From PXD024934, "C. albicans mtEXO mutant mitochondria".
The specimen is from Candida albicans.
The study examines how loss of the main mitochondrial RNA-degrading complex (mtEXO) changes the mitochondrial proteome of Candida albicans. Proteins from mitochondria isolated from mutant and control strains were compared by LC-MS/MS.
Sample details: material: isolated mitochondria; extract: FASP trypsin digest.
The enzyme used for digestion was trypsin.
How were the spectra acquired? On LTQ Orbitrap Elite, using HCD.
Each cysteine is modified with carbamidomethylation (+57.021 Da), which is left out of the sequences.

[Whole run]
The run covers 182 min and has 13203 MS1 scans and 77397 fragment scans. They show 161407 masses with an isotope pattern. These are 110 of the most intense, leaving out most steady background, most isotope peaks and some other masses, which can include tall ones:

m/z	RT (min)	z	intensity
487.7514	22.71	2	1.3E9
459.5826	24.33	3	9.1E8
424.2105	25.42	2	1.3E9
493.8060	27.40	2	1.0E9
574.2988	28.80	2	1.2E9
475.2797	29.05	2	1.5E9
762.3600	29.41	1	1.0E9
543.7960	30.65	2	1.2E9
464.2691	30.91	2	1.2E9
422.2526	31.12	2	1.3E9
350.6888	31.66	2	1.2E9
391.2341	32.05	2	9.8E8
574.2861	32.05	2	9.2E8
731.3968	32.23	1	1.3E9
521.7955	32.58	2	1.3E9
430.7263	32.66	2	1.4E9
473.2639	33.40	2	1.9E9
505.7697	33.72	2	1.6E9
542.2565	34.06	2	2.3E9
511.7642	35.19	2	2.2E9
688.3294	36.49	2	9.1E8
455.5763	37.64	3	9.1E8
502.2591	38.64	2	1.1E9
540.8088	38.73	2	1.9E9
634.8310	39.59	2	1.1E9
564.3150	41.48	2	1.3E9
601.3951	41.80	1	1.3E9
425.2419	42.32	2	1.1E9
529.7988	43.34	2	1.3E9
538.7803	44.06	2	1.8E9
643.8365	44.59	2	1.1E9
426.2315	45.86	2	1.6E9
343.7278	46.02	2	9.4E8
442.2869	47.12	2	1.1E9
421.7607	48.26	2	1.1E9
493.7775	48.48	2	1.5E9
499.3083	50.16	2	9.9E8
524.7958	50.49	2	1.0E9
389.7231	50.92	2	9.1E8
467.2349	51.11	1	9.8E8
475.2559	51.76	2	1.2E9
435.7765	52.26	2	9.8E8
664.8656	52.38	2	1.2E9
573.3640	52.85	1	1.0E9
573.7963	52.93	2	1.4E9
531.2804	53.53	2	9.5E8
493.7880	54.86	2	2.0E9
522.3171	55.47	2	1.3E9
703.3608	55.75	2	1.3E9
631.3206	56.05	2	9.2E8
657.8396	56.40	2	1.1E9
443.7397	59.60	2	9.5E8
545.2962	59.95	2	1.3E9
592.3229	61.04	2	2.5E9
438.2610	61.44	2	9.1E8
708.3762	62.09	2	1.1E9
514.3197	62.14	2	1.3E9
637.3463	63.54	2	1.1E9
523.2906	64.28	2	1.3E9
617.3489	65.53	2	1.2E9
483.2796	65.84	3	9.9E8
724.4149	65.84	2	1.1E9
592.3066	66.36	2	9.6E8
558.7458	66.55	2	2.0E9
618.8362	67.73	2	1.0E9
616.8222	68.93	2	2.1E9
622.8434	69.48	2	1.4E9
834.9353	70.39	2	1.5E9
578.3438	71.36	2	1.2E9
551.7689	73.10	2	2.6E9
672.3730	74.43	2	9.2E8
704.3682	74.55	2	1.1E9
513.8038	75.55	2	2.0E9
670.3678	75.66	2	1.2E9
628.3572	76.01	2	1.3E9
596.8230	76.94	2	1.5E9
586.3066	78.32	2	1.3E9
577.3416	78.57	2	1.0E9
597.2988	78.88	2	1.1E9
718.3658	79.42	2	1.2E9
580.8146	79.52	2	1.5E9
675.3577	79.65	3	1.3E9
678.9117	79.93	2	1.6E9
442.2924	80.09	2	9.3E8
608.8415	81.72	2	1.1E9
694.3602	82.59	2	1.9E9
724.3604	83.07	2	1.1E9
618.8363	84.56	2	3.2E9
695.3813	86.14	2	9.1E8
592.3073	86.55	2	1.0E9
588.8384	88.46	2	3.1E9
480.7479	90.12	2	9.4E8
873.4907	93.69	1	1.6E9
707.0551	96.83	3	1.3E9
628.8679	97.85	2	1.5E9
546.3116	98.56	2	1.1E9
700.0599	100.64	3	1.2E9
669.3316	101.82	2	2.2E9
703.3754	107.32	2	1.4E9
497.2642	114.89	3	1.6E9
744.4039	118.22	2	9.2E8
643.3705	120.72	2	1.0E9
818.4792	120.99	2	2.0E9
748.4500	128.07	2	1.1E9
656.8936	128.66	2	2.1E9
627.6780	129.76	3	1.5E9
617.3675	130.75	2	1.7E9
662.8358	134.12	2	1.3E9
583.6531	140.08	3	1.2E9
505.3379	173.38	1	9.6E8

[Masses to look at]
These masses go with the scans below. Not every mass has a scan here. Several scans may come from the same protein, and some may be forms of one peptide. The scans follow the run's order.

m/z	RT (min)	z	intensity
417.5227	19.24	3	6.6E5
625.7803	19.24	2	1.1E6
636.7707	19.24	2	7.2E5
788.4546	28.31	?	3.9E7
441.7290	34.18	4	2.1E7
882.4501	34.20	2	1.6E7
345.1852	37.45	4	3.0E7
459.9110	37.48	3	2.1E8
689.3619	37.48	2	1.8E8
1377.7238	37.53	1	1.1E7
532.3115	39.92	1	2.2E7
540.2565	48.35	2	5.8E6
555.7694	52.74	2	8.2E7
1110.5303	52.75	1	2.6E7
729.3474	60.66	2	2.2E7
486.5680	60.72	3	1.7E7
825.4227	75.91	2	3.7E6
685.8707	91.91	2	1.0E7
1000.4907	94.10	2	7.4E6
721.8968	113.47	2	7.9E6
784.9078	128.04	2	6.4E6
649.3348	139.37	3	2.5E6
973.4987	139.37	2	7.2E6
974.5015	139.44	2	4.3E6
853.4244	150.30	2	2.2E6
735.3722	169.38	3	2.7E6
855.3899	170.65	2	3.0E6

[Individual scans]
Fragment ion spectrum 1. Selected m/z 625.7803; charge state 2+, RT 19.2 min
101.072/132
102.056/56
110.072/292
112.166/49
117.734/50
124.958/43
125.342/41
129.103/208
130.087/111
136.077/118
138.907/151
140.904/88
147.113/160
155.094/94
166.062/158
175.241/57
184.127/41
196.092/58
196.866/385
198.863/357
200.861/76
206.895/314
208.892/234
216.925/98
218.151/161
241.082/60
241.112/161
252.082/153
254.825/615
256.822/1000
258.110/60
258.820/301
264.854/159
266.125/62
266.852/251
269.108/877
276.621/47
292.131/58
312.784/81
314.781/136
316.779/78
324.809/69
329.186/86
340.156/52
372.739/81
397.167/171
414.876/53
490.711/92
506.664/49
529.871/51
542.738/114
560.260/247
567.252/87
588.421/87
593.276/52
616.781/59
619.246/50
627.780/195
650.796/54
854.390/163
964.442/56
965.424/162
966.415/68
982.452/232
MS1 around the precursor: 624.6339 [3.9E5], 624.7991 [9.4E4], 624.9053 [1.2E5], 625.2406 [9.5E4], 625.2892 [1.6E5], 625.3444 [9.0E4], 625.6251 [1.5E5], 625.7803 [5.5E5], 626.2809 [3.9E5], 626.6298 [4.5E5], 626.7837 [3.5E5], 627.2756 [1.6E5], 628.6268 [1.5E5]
Matches:
  MHQSEYQEAK, probability 0.99
Protein: HIG1 domain-containing protein (CAALFM_C108610CA, Q59QA9)
Ions assigned: y1 147.113 | y2 218.151 | y7 854.390 | y8 982.452 | y9++ 560.260 | b2 269.108 | b3 397.167 | y1-H2O 129.103 | y1-NH3 130.087 | y3-H2O 329.186 | y8-H2O 964.442 | y8-NH3 965.424 | a2 241.112 | Q immonium 101.072 | E immonium 102.056 | H immonium 110.072 | Y immonium 136.077

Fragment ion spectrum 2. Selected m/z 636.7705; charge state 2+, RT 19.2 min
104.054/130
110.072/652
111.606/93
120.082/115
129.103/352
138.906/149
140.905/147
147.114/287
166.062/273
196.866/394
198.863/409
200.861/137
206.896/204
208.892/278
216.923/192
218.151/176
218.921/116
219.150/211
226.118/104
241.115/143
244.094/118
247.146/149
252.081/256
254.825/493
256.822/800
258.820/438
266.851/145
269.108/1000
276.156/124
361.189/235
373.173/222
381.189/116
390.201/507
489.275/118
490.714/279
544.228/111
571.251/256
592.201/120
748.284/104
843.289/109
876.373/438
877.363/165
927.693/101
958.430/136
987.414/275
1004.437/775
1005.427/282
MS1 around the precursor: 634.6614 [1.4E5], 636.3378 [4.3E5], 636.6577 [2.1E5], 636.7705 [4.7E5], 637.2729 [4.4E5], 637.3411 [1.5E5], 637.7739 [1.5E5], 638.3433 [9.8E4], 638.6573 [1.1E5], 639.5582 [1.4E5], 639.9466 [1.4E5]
Compared with scan 1, the neutral mass is about 21.98 Da heavier. Shared peaks include scan 1's b2, y1 and y2. Shifted by that mass, divided by the ion's charge: scan 1's y7 to 876.373, y8 to 1004.437, y9++ to 571.251.
Matches:
  MHQSEYQEAK with a sodium ion in place of a proton (+21.982 Da) (unlocalised), probability 0.90
Protein: HIG1 domain-containing protein (CAALFM_C108610CA, Q59QA9)
Ions assigned: y1 147.114 | y2 218.151 | y7 876.373 | y8 1004.437 | y9++ 571.251 | b2 269.108 | y1-H2O 129.103 | y8-NH3 987.414 | a2 241.115 | M immonium 104.054 | H immonium 110.072

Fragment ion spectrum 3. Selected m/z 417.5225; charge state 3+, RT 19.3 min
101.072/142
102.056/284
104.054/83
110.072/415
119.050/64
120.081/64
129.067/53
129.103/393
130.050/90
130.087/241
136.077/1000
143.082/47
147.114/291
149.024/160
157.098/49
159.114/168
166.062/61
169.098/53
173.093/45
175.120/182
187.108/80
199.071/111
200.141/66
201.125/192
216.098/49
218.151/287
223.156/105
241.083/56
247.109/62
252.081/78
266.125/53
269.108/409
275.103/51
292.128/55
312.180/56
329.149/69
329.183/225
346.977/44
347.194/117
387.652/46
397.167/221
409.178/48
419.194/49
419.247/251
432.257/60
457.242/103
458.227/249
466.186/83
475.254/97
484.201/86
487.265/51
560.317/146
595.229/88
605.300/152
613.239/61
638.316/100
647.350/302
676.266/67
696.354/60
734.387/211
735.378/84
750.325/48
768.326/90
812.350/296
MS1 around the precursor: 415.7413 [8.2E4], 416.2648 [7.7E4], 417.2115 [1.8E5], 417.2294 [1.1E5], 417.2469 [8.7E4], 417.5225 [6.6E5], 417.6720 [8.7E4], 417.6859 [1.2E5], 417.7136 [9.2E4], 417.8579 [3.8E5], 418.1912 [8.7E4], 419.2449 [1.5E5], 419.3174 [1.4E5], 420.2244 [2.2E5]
The same neutral mass as scan 1, in a different charge state and at about the same time. Recurring here: that scan's b2, b3, y1 and y2.
Matches:
  MHQSEYQEAK, probability 0.99
Protein: HIG1 domain-containing protein (CAALFM_C108610CA, Q59QA9)
Ions assigned: y1 147.114 | y2 218.151 | y3 347.194 | y4 475.254 | y5 638.316 | b2 269.108 | b3 397.167 | b4 484.201 | b5 613.239 | y1-H2O 129.103 | y1-NH3 130.087 | y2-H2O 200.141 | y2-NH3 201.125 | y3-H2O 329.183 | y4-H2O 457.242 | y4-NH3 458.227 | b4-H2O 466.186 | b5-H2O 595.229 | internal QS 216.098 | internal HQ 266.125 | internal YQ 292.128 | internal QEA 329.149 | Q immonium 101.072 | E immonium 102.056 | M immonium 104.054 | H immonium 110.072 | Y immonium 136.077

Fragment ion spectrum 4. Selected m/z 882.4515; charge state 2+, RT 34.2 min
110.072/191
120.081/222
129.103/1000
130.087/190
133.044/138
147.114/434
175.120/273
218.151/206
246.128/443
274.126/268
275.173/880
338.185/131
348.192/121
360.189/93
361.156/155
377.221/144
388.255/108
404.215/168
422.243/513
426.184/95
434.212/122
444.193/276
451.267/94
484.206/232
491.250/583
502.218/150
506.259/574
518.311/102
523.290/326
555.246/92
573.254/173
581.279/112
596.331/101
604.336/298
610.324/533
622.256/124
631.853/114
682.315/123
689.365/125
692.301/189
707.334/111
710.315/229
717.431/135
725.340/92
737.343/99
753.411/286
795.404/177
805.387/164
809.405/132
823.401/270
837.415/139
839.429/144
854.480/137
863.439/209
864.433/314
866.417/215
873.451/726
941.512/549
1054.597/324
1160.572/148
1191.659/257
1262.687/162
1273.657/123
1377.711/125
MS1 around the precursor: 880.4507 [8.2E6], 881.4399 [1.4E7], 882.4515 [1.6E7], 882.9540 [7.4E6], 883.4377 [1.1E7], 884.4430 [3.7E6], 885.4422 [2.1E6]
Matches:
  EEKDAHISHIISEGAK, probability 0.99
Protein: HIG1 domain-containing protein (CAALFM_C108610CA, Q59QA9)
Ions assigned: y1 147.114 | y2 218.151 | y3 275.173 | y4 404.215 | y5 491.250 | y6 604.336 | y8 854.480 | y9 941.512 | y10 1054.597 | y11 1191.659 | y11++ 596.331 | y12 1262.687 | y12++ 631.853 | y13 1377.711 | y13++ 689.365 | y14++ 753.411 | b4 502.218 | b5 573.254 | b6 710.315 | b7 823.401 | b10 1160.572 | b11 1273.657 | b15++ 809.405 | y1-H2O 129.103 | y1-NH3 130.087 | b4-H2O 484.206 | b5-H2O 555.246 | b6-H2O 692.301 | b7-H2O 805.387 | a6 682.315 | a7 795.404 | precursor-H2O++ 873.451 | internal HIS 338.185 | internal ISHI 451.267 | H immonium 110.072

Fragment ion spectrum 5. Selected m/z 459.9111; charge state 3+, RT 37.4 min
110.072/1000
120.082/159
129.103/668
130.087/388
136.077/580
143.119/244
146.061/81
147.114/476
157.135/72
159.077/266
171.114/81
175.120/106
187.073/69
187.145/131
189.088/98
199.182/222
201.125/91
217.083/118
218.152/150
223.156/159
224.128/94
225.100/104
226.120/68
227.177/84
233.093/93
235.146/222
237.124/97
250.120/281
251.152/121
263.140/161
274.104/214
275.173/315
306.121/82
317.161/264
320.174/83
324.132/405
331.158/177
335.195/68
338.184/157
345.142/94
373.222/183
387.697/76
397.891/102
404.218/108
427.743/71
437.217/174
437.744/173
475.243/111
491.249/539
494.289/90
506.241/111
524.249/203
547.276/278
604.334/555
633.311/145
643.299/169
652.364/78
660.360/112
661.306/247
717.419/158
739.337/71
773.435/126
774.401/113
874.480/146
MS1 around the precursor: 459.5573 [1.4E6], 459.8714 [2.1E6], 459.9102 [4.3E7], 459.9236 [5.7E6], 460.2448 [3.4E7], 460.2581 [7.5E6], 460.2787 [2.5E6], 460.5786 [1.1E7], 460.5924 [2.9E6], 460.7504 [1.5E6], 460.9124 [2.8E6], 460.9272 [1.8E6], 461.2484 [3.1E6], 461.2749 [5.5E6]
Relative to scan 4, this peptide measures about 386.18 Da lighter. Shared peaks include that scan's y1, y2, y3, y4, y5 and y6. Shifted by that mass: scan 4's b5 to 187.073 (b2 here), b6 to 324.132 (b3 here), b7 to 437.217 (b4 here), b10 to 774.401 (b7 here).
Matches:
  DAHISHIISEGAK, probability 0.99
Protein: HIG1 domain-containing protein (CAALFM_C108610CA, Q59QA9)
Ions assigned: y1 147.114 | y2 218.152 | y3 275.173 | y4 404.218 | y5 491.249 | y6 604.334 | y7 717.419 | y8++ 427.743 | y11+++ 397.891 | b2 187.073 | b3 324.132 | b4 437.217 | b5 524.249 | b6 661.306 | b6++ 331.158 | b7 774.401 | b7++ 387.697 | y1-H2O 129.103 | y1-NH3 130.087 | y2-NH3 201.125 | y5-H2O++ 237.124 | b3-H2O 306.121 | b5-H2O 506.241 | b6-H2O 643.299 | a2 159.077 | a6 633.311 | internal SE-CO 189.088 | internal II-CO 199.182 | internal SE 217.083 | internal HI-CO 223.156 | internal SH 225.100 | internal II 227.177 | internal HI 251.152 | internal SEG 274.104 | internal HIS-H2O 320.174 | internal HIS 338.184 | internal SEGA 345.142 | internal HISH 475.243 | H immonium 110.072

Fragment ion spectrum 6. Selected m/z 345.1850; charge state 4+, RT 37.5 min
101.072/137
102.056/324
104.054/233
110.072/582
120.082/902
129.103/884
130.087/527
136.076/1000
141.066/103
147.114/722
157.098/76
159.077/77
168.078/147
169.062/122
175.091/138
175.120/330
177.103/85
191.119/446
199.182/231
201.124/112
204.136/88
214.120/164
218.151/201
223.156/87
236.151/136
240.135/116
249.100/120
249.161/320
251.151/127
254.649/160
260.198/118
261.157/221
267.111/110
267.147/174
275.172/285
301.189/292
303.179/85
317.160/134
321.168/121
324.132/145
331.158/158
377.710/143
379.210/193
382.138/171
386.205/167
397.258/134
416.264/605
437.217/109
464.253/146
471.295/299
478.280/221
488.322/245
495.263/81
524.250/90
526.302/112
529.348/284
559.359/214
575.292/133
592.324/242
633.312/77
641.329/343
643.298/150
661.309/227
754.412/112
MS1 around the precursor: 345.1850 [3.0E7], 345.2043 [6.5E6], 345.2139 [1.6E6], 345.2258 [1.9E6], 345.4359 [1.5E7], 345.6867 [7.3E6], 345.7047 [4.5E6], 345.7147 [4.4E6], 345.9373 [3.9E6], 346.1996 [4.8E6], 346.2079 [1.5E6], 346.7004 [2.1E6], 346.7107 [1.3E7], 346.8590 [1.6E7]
The same neutral mass as scan 5, at another charge and at about the same time. Shared peaks include that scan's b3, b4, b5, b6, b6++, y1, y2 and y3.
Matches:
  DAHISHIISEGAK, probability 0.99
Protein: HIG1 domain-containing protein (CAALFM_C108610CA, Q59QA9)
Ions assigned: y1 147.114 | y2 218.151 | y3 275.172 | b3 324.132 | b4 437.217 | b5 524.250 | b6 661.309 | b6++ 331.158 | y1-H2O 129.103 | y1-NH3 130.087 | y2-NH3 201.124 | y4-H2O 386.205 | b2-H2O 169.062 | b6-H2O 643.298 | a2 159.077 | a6 633.312 | E immonium 102.056 | H immonium 110.072

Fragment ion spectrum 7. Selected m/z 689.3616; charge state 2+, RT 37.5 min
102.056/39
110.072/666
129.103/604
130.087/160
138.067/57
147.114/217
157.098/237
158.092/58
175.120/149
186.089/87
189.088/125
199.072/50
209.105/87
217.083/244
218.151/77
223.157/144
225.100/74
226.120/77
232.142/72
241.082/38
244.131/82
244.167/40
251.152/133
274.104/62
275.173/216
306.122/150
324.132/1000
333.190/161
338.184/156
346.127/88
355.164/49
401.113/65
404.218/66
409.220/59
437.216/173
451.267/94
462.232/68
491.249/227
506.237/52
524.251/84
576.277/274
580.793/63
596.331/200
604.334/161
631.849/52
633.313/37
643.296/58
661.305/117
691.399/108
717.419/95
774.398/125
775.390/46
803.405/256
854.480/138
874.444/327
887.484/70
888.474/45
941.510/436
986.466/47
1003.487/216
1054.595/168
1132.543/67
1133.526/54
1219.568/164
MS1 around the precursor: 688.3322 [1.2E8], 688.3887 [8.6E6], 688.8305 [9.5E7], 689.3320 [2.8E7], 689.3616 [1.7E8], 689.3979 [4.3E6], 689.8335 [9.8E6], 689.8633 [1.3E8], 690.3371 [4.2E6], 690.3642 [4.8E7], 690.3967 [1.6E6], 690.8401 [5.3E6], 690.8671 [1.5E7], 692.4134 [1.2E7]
Same neutral mass as scan 6, at another charge and at about the same time. Shared peaks include that scan's b3, b4, b5, b6, y1, y2 and y3.
Matches:
  DAHISHIISEGAK, probability 0.99
Protein: HIG1 domain-containing protein (CAALFM_C108610CA, Q59QA9)
Ions assigned: y1 147.114 | y2 218.151 | y3 275.173 | y4 404.218 | y5 491.249 | y6 604.334 | y7 717.419 | y8 854.480 | y9 941.510 | y10 1054.595 | y11++ 596.331 | y12++ 631.849 | b3 324.132 | b4 437.216 | b5 524.251 | b6 661.305 | b7 774.398 | b8 887.484 | b11++ 580.793 | y1-H2O 129.103 | y1-NH3 130.087 | b3-H2O 306.122 | b5-H2O 506.237 | b6-H2O 643.296 | a4 409.220 | a6 633.313 | internal SE-CO 189.088 | internal SE-H2O 199.072 | internal AH 209.105 | internal SE 217.083 | internal HI-CO 223.157 | internal SH 225.100 | internal HI 251.152 | internal SEG 274.104 | internal HIS 338.184 | internal ISHI 451.267 | E immonium 102.056 | H immonium 110.072
Apparently also in the isolation window: GVSEEANLNETGR (2+), giving b2 157.098 | y1 175.120 | y2 232.142 | b3 244.131 | y3 333.190 | y4 462.232 | y5 576.277 | y7 803.405 | y8 874.444 | y9 1003.487 | y11 1219.568

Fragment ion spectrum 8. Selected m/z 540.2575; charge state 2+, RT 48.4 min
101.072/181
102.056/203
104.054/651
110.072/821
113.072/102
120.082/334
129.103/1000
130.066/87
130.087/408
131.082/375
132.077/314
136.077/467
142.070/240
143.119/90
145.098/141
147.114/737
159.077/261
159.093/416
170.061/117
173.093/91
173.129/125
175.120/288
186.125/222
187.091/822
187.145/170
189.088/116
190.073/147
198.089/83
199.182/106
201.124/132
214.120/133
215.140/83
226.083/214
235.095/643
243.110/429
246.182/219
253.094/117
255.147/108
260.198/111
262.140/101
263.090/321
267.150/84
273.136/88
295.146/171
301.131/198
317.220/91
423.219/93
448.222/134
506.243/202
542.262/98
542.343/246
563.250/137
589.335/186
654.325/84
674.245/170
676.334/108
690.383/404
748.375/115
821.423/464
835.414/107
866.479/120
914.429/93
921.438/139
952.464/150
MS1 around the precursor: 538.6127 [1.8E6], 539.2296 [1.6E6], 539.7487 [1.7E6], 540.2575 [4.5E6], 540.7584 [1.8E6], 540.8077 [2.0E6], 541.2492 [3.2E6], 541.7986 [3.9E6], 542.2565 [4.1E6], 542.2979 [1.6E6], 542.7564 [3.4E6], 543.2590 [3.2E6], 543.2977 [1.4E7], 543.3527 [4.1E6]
Matches:
  ASGSTLDWDK, probability 0.99
Protein: UTP--glucose-1-phosphate uridylyltransferase (UGP1, Q59KI0)
Ions assigned: y1 147.114 | y2 262.140 | y3 448.222 | y4 563.250 | y5 676.334 | y8 921.438 | b2 159.077 | y1-H2O 129.103 | y1-NH3 130.087 | b3-H2O 198.089 | a2 131.082 | W immonium 159.093

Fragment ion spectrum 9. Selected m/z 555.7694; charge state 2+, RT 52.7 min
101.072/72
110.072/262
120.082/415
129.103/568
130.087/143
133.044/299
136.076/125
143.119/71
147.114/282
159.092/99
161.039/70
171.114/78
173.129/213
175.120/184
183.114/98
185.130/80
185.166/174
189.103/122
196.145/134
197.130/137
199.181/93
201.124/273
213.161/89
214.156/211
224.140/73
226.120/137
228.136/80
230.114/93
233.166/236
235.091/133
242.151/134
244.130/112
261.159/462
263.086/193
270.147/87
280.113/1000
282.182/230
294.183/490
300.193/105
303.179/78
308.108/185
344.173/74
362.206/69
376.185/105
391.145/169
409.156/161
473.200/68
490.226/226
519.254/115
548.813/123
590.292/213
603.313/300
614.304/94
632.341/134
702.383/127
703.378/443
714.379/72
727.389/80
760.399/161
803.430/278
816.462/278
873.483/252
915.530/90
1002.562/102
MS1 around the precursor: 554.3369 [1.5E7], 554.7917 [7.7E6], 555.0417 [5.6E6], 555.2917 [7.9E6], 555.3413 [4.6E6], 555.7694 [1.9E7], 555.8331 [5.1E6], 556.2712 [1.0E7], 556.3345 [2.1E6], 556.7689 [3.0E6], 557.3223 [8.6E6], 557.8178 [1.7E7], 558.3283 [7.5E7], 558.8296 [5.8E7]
Matches:
  CFTVLNDNK, probability 0.99
Protein: HIG1 domain-containing protein (CAALFM_C108610CA, Q59QA9)
Ions assigned: y1 147.114 | y2 261.159 | y3 376.185 | y4 490.226 | y5 603.313 | y6 702.383 | y7 803.430 | b2 308.108 | b3 409.156 | y1-H2O 129.103 | y1-NH3 130.087 | y2-NH3 244.130 | y4-NH3 473.200 | b3-H2O 391.145 | a1 133.044 | a2 280.113 | F immonium 120.082

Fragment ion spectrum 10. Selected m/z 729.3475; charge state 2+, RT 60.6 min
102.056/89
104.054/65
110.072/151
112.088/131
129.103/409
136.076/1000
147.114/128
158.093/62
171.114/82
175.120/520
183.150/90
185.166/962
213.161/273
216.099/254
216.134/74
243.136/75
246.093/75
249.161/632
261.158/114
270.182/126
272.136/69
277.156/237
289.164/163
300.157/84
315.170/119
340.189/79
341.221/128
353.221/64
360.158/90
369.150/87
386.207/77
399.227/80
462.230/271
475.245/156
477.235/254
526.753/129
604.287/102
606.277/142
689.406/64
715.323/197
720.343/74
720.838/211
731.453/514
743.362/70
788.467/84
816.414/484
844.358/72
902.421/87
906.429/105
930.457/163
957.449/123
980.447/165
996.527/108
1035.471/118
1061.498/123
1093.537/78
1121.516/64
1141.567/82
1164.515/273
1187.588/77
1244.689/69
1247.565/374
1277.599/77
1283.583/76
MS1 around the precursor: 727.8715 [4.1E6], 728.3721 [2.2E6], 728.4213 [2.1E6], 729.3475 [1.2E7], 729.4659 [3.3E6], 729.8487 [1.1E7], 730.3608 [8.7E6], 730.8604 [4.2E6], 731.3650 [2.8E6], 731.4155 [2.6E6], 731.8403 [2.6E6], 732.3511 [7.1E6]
Matches:
  YLEEYREWNR, probability 0.99
Protein: HIG1 domain-containing protein (CAALFM_C108610CA, Q59QA9)
Ions assigned: y1 175.120 | y2 289.164 | y3 475.245 | y4 604.287 | y6++ 462.230 | y7++ 526.753 | b2 277.156 | b9 1283.583 | y1-NH3 158.093 | y2-NH3 272.136 | y5-NH3 743.362 | y6-NH3 906.429 | y7-NH3 1035.471 | y8-NH3 1164.515 | y9-NH3 1277.599 | a2 249.161 | precursor-H2O++ 720.343 | precursor-NH3++ 720.838 | E immonium 102.056 | R-NH3 immonium 112.088 | Y immonium 136.076

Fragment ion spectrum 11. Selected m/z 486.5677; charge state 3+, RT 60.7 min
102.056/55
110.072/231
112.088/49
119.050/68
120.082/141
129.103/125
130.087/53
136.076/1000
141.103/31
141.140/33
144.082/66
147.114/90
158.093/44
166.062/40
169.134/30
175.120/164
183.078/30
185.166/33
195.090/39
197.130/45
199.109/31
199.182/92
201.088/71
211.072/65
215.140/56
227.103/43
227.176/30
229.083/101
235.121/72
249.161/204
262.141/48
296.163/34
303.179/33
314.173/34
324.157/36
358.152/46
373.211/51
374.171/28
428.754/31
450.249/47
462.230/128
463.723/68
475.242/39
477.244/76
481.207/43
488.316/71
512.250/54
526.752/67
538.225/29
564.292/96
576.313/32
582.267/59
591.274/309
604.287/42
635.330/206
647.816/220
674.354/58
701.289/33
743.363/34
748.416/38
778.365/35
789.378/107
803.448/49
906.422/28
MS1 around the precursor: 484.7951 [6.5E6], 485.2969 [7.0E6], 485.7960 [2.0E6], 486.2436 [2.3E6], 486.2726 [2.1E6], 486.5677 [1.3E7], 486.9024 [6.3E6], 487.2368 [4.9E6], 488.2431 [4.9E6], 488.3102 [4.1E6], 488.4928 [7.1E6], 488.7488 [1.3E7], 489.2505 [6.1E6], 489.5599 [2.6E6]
Same neutral mass as scan 10, at another charge and at about the same time. The peaks in common include scan 10's y1, y3, y4, y6++ and y7++.
Matches:
  YLEEYREWNR, probability 0.99
Protein: HIG1 domain-containing protein (CAALFM_C108610CA, Q59QA9)
Ions assigned: y1 175.120 | y3 475.242 | y4 604.287 | y6++ 462.230 | y7++ 526.752 | y8++ 591.274 | y9++ 647.816 | y1-NH3 158.093 | y5-NH3 743.363 | y6-NH3 906.422 | y8-H2O++ 582.267 | a2 249.161 | E immonium 102.056 | R-NH3 immonium 112.088 | Y immonium 136.076

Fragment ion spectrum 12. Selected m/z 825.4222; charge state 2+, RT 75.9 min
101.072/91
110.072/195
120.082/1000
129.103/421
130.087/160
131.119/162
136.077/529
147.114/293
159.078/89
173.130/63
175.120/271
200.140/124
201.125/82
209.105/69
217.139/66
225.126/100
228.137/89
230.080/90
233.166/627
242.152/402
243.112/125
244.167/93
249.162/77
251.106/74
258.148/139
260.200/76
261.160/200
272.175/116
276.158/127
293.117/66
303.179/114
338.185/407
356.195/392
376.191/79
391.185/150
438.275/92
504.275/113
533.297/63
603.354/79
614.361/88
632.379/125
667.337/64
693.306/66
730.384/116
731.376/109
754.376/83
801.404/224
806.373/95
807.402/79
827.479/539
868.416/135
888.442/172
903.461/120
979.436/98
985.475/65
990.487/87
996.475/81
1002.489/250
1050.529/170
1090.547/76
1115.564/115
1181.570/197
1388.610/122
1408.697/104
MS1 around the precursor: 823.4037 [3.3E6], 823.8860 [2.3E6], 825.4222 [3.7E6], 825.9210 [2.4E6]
Matches:
  IQNIMFNADQQTVK, probability 0.99
Protein: Phosphatidylinositol 4-kinase PIK1alpha (PIKALPHA, Q9UW20)
Ions assigned: y1 147.114 | y5 603.354 | y8 903.461 | y9 1050.529 | y10 1181.570 | y12 1408.697 | b2 242.152 | b3 356.195 | y1-H2O 129.103 | y1-NH3 130.087 | b2-NH3 225.126 | b3-H2O 338.185 | Q immonium 101.072 | F immonium 120.082
Apparently also in the isolation window: FIDNYQNSYLDEK (2+), giving b2 261.160 | y2 276.158 | b3 376.191 | y3 391.185 | y5 667.337 | y7 868.416 | y8 996.475 | y11 1388.610

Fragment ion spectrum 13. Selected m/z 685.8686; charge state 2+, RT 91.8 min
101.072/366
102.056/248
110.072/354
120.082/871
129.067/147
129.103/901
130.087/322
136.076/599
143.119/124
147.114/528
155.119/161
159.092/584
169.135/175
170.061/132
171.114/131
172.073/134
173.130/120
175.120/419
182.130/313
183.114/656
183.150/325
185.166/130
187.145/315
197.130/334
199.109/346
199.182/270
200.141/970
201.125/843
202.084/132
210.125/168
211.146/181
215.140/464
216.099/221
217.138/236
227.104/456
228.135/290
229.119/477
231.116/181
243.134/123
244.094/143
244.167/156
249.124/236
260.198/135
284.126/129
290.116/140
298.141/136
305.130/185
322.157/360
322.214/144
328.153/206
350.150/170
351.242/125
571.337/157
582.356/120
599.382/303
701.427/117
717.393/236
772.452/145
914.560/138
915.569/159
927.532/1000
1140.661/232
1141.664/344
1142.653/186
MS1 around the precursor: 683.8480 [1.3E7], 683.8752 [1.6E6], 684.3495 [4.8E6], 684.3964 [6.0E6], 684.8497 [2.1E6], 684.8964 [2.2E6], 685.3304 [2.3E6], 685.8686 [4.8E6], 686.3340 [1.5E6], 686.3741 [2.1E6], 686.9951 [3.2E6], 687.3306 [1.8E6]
Matches:
  DLSQPLSVENLR, probability 0.90
Protein: Eukaryotic translation initiation factor 3 subunit J (HCR1, Q5ACM9)
Ions assigned: y1 175.120 | y6 717.393 | y8 927.532 | b2 229.119 | b3-H2O 298.141 | a2 201.125 | Q immonium 101.072 | E immonium 102.056

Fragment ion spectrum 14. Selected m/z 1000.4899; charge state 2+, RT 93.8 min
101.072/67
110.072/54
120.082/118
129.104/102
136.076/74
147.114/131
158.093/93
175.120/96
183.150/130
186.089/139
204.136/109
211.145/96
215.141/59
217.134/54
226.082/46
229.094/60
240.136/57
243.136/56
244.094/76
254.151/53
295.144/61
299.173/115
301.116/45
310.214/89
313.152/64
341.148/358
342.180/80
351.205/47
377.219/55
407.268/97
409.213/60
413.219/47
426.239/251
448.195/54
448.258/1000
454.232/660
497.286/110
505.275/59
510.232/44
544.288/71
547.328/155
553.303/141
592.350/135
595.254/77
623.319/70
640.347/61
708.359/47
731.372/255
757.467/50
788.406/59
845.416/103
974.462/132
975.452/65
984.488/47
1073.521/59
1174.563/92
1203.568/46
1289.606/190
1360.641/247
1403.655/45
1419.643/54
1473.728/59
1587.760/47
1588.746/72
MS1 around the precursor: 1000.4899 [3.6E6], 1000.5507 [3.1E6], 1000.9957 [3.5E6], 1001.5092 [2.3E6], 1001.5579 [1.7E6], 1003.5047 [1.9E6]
Matches:
  NALNNLADTVENPEQTTR, probability 0.99
Protein: UTP--glucose-1-phosphate uridylyltransferase (UGP1, Q59KI0)
Ions assigned: y1 175.120 | y3 377.219 | y4 505.275 | y6 731.372 | y7 845.416 | y8 974.462 | y9 1073.521 | y11 1289.606 | y12 1360.641 | y13 1473.728 | y14 1587.760 | b2 186.089 | b3 299.173 | b4 413.219 | b6 640.347 | b5-NH3 510.232 | b6-NH3 623.319 | a2 158.093 | internal ENP 341.148 | internal LNN 342.180 | Q immonium 101.072

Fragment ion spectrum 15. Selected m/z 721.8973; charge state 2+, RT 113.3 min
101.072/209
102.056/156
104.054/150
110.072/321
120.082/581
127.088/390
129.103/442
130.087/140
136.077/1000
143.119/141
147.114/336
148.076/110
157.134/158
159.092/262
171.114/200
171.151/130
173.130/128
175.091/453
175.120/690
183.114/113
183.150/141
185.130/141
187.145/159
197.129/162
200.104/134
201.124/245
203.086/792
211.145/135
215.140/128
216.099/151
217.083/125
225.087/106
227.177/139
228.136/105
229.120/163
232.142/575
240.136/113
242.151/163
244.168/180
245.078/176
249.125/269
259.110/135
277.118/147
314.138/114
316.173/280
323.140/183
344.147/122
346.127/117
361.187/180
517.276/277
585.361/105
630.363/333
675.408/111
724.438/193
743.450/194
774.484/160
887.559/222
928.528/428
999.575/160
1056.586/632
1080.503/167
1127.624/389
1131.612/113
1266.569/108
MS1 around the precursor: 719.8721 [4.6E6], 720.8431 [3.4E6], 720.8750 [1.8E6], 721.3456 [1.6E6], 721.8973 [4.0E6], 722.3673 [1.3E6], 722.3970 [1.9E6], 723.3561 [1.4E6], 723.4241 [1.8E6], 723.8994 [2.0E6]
Matches:
  AMLAGAGQILGLDGR, probability 0.99
Protein: Lysophospholipase 3 (PLB3, Q9UVX1)
Ions assigned: y1 175.120 | y2 232.142 | y5 517.276 | y6 630.363 | y7 743.450 | y9 928.528 | y11 1056.586 | y12 1127.624 | b2 203.086 | b3 316.173 | a2 175.091 | internal AGA 200.104 | internal LAG 242.151 | Q immonium 101.072 | M immonium 104.054

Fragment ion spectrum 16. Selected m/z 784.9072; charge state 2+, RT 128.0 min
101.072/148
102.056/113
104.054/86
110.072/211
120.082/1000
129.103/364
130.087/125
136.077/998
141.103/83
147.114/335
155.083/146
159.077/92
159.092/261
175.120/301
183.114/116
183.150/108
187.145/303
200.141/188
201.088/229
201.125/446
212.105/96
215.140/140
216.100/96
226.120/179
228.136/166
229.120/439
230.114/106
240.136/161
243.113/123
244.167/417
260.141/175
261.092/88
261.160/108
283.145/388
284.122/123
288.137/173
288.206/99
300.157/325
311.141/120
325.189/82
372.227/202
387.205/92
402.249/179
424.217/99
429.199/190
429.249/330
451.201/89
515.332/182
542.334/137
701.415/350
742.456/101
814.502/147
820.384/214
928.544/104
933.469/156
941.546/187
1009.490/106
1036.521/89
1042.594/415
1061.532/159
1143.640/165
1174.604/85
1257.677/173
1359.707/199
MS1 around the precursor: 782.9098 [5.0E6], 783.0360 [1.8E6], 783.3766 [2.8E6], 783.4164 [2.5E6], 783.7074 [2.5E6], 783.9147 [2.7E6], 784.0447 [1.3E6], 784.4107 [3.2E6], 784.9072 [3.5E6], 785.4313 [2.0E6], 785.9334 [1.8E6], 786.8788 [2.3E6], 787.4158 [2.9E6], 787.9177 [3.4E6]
Matches:
  YFNTNNLWINLR as its M+1 isotope, probability 0.99
Protein: UTP--glucose-1-phosphate uridylyltransferase (UGP1, Q59KI0)
Ions assigned: y1 175.120 | y2 288.206 | y3 402.249 | y4 515.332 | y5 701.415 | y6 814.502 | y7 928.544 | y8 1042.594 | y9 1143.640 | y10 1257.677 | b2 311.141 | a2 283.145 | F immonium 120.082 | Y immonium 136.077 | W immonium 159.092

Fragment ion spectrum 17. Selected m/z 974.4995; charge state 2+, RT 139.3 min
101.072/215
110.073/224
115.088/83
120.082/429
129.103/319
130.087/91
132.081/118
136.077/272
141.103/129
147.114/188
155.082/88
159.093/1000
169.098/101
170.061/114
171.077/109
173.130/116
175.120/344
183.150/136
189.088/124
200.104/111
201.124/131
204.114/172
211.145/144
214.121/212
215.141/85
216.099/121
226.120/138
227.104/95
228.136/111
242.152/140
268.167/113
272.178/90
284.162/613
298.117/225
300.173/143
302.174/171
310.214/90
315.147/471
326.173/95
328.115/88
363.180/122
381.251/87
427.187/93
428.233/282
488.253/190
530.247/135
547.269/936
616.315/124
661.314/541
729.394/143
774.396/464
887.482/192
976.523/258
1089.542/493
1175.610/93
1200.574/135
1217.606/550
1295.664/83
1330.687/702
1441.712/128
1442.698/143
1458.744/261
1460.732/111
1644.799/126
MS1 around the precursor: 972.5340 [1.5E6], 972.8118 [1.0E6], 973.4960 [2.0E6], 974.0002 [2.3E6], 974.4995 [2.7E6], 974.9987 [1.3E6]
Matches:
  STIWQLQDSILNPSGMR as its M+2 isotope, probability 0.99
Protein: Lysophospholipase 3 (PLB3, Q9UVX1)
Ions assigned: y1 175.120 | y3 363.180 | y5 547.269 | y6 661.314 | y7 774.396 | y8 887.482 | y10 1089.542 | y11 1217.606 | y12 1330.687 | y13 1458.744 | b2 189.088 | b3 302.174 | b4 488.253 | b5 616.315 | b6 729.394 | y5-NH3 530.247 | y11-NH3 1200.574 | y13-NH3 1441.712 | b2-H2O 171.077 | b3-H2O 284.162 | internal SI-CO 173.130 | internal SI 201.124 | internal TI 215.141 | internal LN 228.136 | internal QL 242.152 | internal IW-CO 272.178 | internal IW 300.173 | internal WQ 315.147 | internal IWQ 428.233 | Q immonium 101.072 | W immonium 159.093

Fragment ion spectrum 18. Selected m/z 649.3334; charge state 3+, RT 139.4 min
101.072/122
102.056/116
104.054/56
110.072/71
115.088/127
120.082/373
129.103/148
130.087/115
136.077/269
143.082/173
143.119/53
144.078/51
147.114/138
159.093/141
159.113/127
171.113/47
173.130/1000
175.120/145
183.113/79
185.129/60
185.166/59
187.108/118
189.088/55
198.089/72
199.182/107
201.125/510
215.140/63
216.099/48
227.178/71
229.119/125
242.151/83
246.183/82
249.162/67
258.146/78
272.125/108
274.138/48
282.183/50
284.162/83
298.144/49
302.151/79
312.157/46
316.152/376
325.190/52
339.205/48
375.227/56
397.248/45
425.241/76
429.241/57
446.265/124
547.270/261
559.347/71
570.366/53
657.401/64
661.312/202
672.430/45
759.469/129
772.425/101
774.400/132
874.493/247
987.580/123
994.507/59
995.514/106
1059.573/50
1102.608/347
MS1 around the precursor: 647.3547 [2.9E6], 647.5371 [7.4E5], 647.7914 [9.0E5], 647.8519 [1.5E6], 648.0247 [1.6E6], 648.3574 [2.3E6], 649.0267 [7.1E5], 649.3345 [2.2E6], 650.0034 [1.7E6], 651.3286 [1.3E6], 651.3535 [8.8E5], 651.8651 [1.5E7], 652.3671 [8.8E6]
Matches:
  STIWQLQDSILNPSGMR, probability 0.90
Protein: Lysophospholipase 3 (PLB3, Q9UVX1)
Ions assigned: y1 175.120 | y5 547.270 | y5++ 274.138 | y6 661.312 | y7 774.400 | b2 189.088 | b3-H2O 284.162 | Q immonium 101.072 | M immonium 104.054 | W immonium 159.093

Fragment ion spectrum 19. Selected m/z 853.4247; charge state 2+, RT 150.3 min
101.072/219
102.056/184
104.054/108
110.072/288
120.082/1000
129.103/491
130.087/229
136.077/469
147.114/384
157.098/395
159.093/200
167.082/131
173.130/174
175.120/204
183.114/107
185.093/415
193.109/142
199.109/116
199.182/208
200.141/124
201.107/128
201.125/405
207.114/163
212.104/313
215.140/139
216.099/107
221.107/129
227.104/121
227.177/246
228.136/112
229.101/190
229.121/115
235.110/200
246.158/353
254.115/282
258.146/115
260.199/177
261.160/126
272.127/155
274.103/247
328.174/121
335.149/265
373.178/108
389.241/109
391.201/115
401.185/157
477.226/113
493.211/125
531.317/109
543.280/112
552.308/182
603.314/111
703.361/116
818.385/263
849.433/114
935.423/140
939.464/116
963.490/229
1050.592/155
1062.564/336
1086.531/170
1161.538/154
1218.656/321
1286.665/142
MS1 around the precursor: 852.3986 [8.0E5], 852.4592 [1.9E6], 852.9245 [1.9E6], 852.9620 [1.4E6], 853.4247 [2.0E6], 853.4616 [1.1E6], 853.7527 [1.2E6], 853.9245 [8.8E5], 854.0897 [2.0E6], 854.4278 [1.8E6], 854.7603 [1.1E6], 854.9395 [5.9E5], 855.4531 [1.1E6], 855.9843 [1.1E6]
Matches:
  SPSFSLFNCIYELK as its M+1 isotope, probability 0.99
Protein: Phosphatidylinositol 4-kinase PIK1alpha (PIKALPHA, Q9UW20)
Ions assigned: y1 147.114 | y2 260.199 | y3 389.241 | y4 552.308 | y7 939.464 | y8 1086.531 | y10 1286.665 | b2 185.093 | b3 272.127 | y1-H2O 129.103 | y1-NH3 130.087 | b2-H2O 167.082 | b3-H2O 254.115 | b4-H2O 401.185 | a2 157.098 | E immonium 102.056 | F immonium 120.082 | Y immonium 136.077

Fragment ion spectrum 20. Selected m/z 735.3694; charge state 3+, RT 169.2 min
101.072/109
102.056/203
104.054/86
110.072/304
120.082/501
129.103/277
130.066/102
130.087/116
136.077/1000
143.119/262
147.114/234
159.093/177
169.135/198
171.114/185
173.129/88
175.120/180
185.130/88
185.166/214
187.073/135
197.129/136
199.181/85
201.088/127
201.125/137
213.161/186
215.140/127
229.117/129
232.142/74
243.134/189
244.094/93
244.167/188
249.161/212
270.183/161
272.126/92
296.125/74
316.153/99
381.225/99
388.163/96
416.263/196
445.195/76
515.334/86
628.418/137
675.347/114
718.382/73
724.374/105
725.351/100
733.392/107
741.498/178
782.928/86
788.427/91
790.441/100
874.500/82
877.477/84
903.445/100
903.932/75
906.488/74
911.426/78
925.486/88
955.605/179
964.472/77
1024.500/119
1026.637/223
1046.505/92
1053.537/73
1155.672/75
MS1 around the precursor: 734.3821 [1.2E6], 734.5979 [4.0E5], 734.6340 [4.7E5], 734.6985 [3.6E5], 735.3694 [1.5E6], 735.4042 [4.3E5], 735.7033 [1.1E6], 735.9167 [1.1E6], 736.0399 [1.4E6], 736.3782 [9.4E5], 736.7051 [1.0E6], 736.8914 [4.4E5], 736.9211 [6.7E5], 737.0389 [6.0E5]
Matches:
  ILDHMIETGAEYIMELTPK, probability 0.55
Protein: UTP--glucose-1-phosphate uridylyltransferase (UGP1, Q59KI0), if the peptide is right
Ions assigned: y1 147.114 | y2 244.167 | y6 718.382 | y1-H2O 129.103 | y1-NH3 130.087 | a2 199.181 | E immonium 102.056 | M immonium 104.054 | H immonium 110.072 | Y immonium 136.077

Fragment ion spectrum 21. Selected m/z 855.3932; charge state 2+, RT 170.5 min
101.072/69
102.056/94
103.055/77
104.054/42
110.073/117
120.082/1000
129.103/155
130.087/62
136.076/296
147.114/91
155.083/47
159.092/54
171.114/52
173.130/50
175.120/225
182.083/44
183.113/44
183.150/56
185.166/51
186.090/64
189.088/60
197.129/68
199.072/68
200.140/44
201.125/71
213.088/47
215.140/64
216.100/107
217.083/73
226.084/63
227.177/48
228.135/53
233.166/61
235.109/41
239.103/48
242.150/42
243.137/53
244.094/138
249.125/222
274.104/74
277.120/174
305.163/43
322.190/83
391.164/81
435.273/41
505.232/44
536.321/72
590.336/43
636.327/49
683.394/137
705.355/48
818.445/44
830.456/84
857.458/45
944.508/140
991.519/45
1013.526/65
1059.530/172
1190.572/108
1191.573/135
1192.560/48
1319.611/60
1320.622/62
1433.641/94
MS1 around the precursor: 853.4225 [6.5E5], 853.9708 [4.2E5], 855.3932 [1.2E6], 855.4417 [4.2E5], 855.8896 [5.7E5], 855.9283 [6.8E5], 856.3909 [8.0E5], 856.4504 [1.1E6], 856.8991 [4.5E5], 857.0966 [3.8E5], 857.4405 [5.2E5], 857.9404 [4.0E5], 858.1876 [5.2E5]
Matches:
  FENEMDNFFTLFR, probability 0.99
Protein: UTP--glucose-1-phosphate uridylyltransferase (UGP1, Q59KI0)
Ions assigned: y1 175.120 | y2 322.190 | y3 435.273 | y4 536.321 | y5 683.394 | y6 830.456 | y7 944.508 | y8 1059.530 | y9 1190.572 | y10 1319.611 | y11 1433.641 | b2 277.120 | b3 391.164 | y2-NH3 305.163 | a2 249.125 | internal TL-H2O 197.129 | internal TL 215.140 | internal EN-CO 216.100 | internal EN-H2O 226.084 | internal EN 244.094 | E immonium 102.056 | M immonium 104.054 | F immonium 120.082 | y9 isotope 1191.573 | y10 isotope 1320.622

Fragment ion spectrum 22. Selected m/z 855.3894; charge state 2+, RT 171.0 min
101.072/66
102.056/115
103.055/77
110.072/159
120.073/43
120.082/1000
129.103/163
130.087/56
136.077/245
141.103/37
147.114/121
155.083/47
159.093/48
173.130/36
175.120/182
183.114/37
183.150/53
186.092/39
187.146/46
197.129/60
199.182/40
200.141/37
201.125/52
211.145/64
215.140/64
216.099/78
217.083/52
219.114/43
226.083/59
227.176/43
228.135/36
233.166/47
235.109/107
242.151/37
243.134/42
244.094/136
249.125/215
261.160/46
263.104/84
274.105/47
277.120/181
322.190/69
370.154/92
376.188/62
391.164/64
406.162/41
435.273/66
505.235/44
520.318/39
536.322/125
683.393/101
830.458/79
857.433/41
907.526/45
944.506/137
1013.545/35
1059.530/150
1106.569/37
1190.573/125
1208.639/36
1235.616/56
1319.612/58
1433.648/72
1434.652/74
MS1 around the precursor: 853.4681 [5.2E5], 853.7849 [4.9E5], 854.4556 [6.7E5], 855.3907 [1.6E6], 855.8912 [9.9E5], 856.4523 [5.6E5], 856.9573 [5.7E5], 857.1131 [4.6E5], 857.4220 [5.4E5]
Same precursor as scan 21. The peaks in common include that scan's y4, y5, y6, y7, y8, y9, y10 and y11.
Matches:
  FENEMDNFFTLFR, probability 0.99
Protein: UTP--glucose-1-phosphate uridylyltransferase (UGP1, Q59KI0)
Ions assigned: y1 175.120 | y2 322.190 | y3 435.273 | y4 536.322 | y5 683.393 | y6 830.458 | y7 944.506 | y8 1059.530 | y9 1190.573 | y10 1319.612 | y11 1433.648 | b2 277.120 | b3 391.164 | a2 249.125 | internal TL-CO 187.146 | internal TL-H2O 197.129 | internal TL 215.140 | internal EN-CO 216.099 | internal EN-H2O 226.083 | internal LF-CO 233.166 | internal EN 244.094 | internal LF 261.160 | E immonium 102.056 | F immonium 120.082 | y11 isotope 1434.652

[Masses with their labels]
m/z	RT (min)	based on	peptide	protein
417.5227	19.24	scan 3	MHQSEYQEAK	HIG1 domain-containing protein (Q59QA9)
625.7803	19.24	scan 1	MHQSEYQEAK	HIG1 domain-containing protein (Q59QA9)
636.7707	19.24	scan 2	MHQSEYQEAK with a sodium ion in place of a proton (+21.982 Da) (unlocalised)	HIG1 domain-containing protein (Q59QA9)
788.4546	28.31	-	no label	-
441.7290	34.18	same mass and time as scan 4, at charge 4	EEKDAHISHIISEGAK	HIG1 domain-containing protein (Q59QA9)
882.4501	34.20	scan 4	EEKDAHISHIISEGAK	HIG1 domain-containing protein (Q59QA9)
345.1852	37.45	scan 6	DAHISHIISEGAK	HIG1 domain-containing protein (Q59QA9)
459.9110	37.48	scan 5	DAHISHIISEGAK	HIG1 domain-containing protein (Q59QA9)
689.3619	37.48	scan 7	DAHISHIISEGAK	HIG1 domain-containing protein (Q59QA9)
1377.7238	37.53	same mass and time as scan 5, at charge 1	DAHISHIISEGAK	HIG1 domain-containing protein (Q59QA9)
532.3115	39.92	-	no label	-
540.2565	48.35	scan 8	ASGSTLDWDK	UGP1
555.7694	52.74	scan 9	CFTVLNDNK	HIG1 domain-containing protein (Q59QA9)
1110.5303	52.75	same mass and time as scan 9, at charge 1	CFTVLNDNK	HIG1 domain-containing protein (Q59QA9)
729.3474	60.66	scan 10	YLEEYREWNR	HIG1 domain-containing protein (Q59QA9)
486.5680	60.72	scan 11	YLEEYREWNR	HIG1 domain-containing protein (Q59QA9)
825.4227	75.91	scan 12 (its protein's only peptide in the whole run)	IQNIMFNADQQTVK	PIKALPHA (rests on one peptide)
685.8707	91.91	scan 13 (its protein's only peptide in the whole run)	DLSQPLSVENLR	HCR1 (rests on one peptide)
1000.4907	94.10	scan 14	NALNNLADTVENPEQTTR	UGP1
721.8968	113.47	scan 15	AMLAGAGQILGLDGR	PLB3
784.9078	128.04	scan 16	YFNTNNLWINLR as its M+1 isotope	UGP1
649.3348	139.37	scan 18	STIWQLQDSILNPSGMR	PLB3
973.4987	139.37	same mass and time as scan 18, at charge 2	STIWQLQDSILNPSGMR	PLB3
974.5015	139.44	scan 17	STIWQLQDSILNPSGMR as its M+2 isotope	PLB3
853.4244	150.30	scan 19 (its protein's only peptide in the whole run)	SPSFSLFNCIYELK as its M+1 isotope	PIKALPHA (rests on one peptide)
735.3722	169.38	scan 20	ILDHMIETGAEYIMELTPK (uncertain)	UGP1, if the peptide is right
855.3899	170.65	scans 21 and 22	FENEMDNFFTLFR	UGP1

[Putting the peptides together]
- Scans 1, 2, 3, 4, 5, 6, 7, 9, 10 and 11: 5 peptides of HIG1 domain-containing protein (CAALFM_C108610CA, Q59QA9). These scans cover residues 7-22, 81-100 and 107-115 of its 213 residues.
- Scans 8, 14, 16, 21 and 22: 4 peptides of UTP--glucose-1-phosphate uridylyltransferase (UGP1, Q59KI0). These scans cover residues 31-61, 68-77 and 315-326 of its 500 residues. Scan 20 may belong here too.
- Scans 12 and 19: 2 peptides of Phosphatidylinositol 4-kinase PIK1alpha (PIKALPHA, Q9UW20). These scans cover residues 19-32 and 125-138 of its 977 residues.
- Scans 15, 17 and 18: 2 peptides of Lysophospholipase 3 (PLB3, Q9UVX1). These scans cover residues 188-202 and 250-266 of its 754 residues.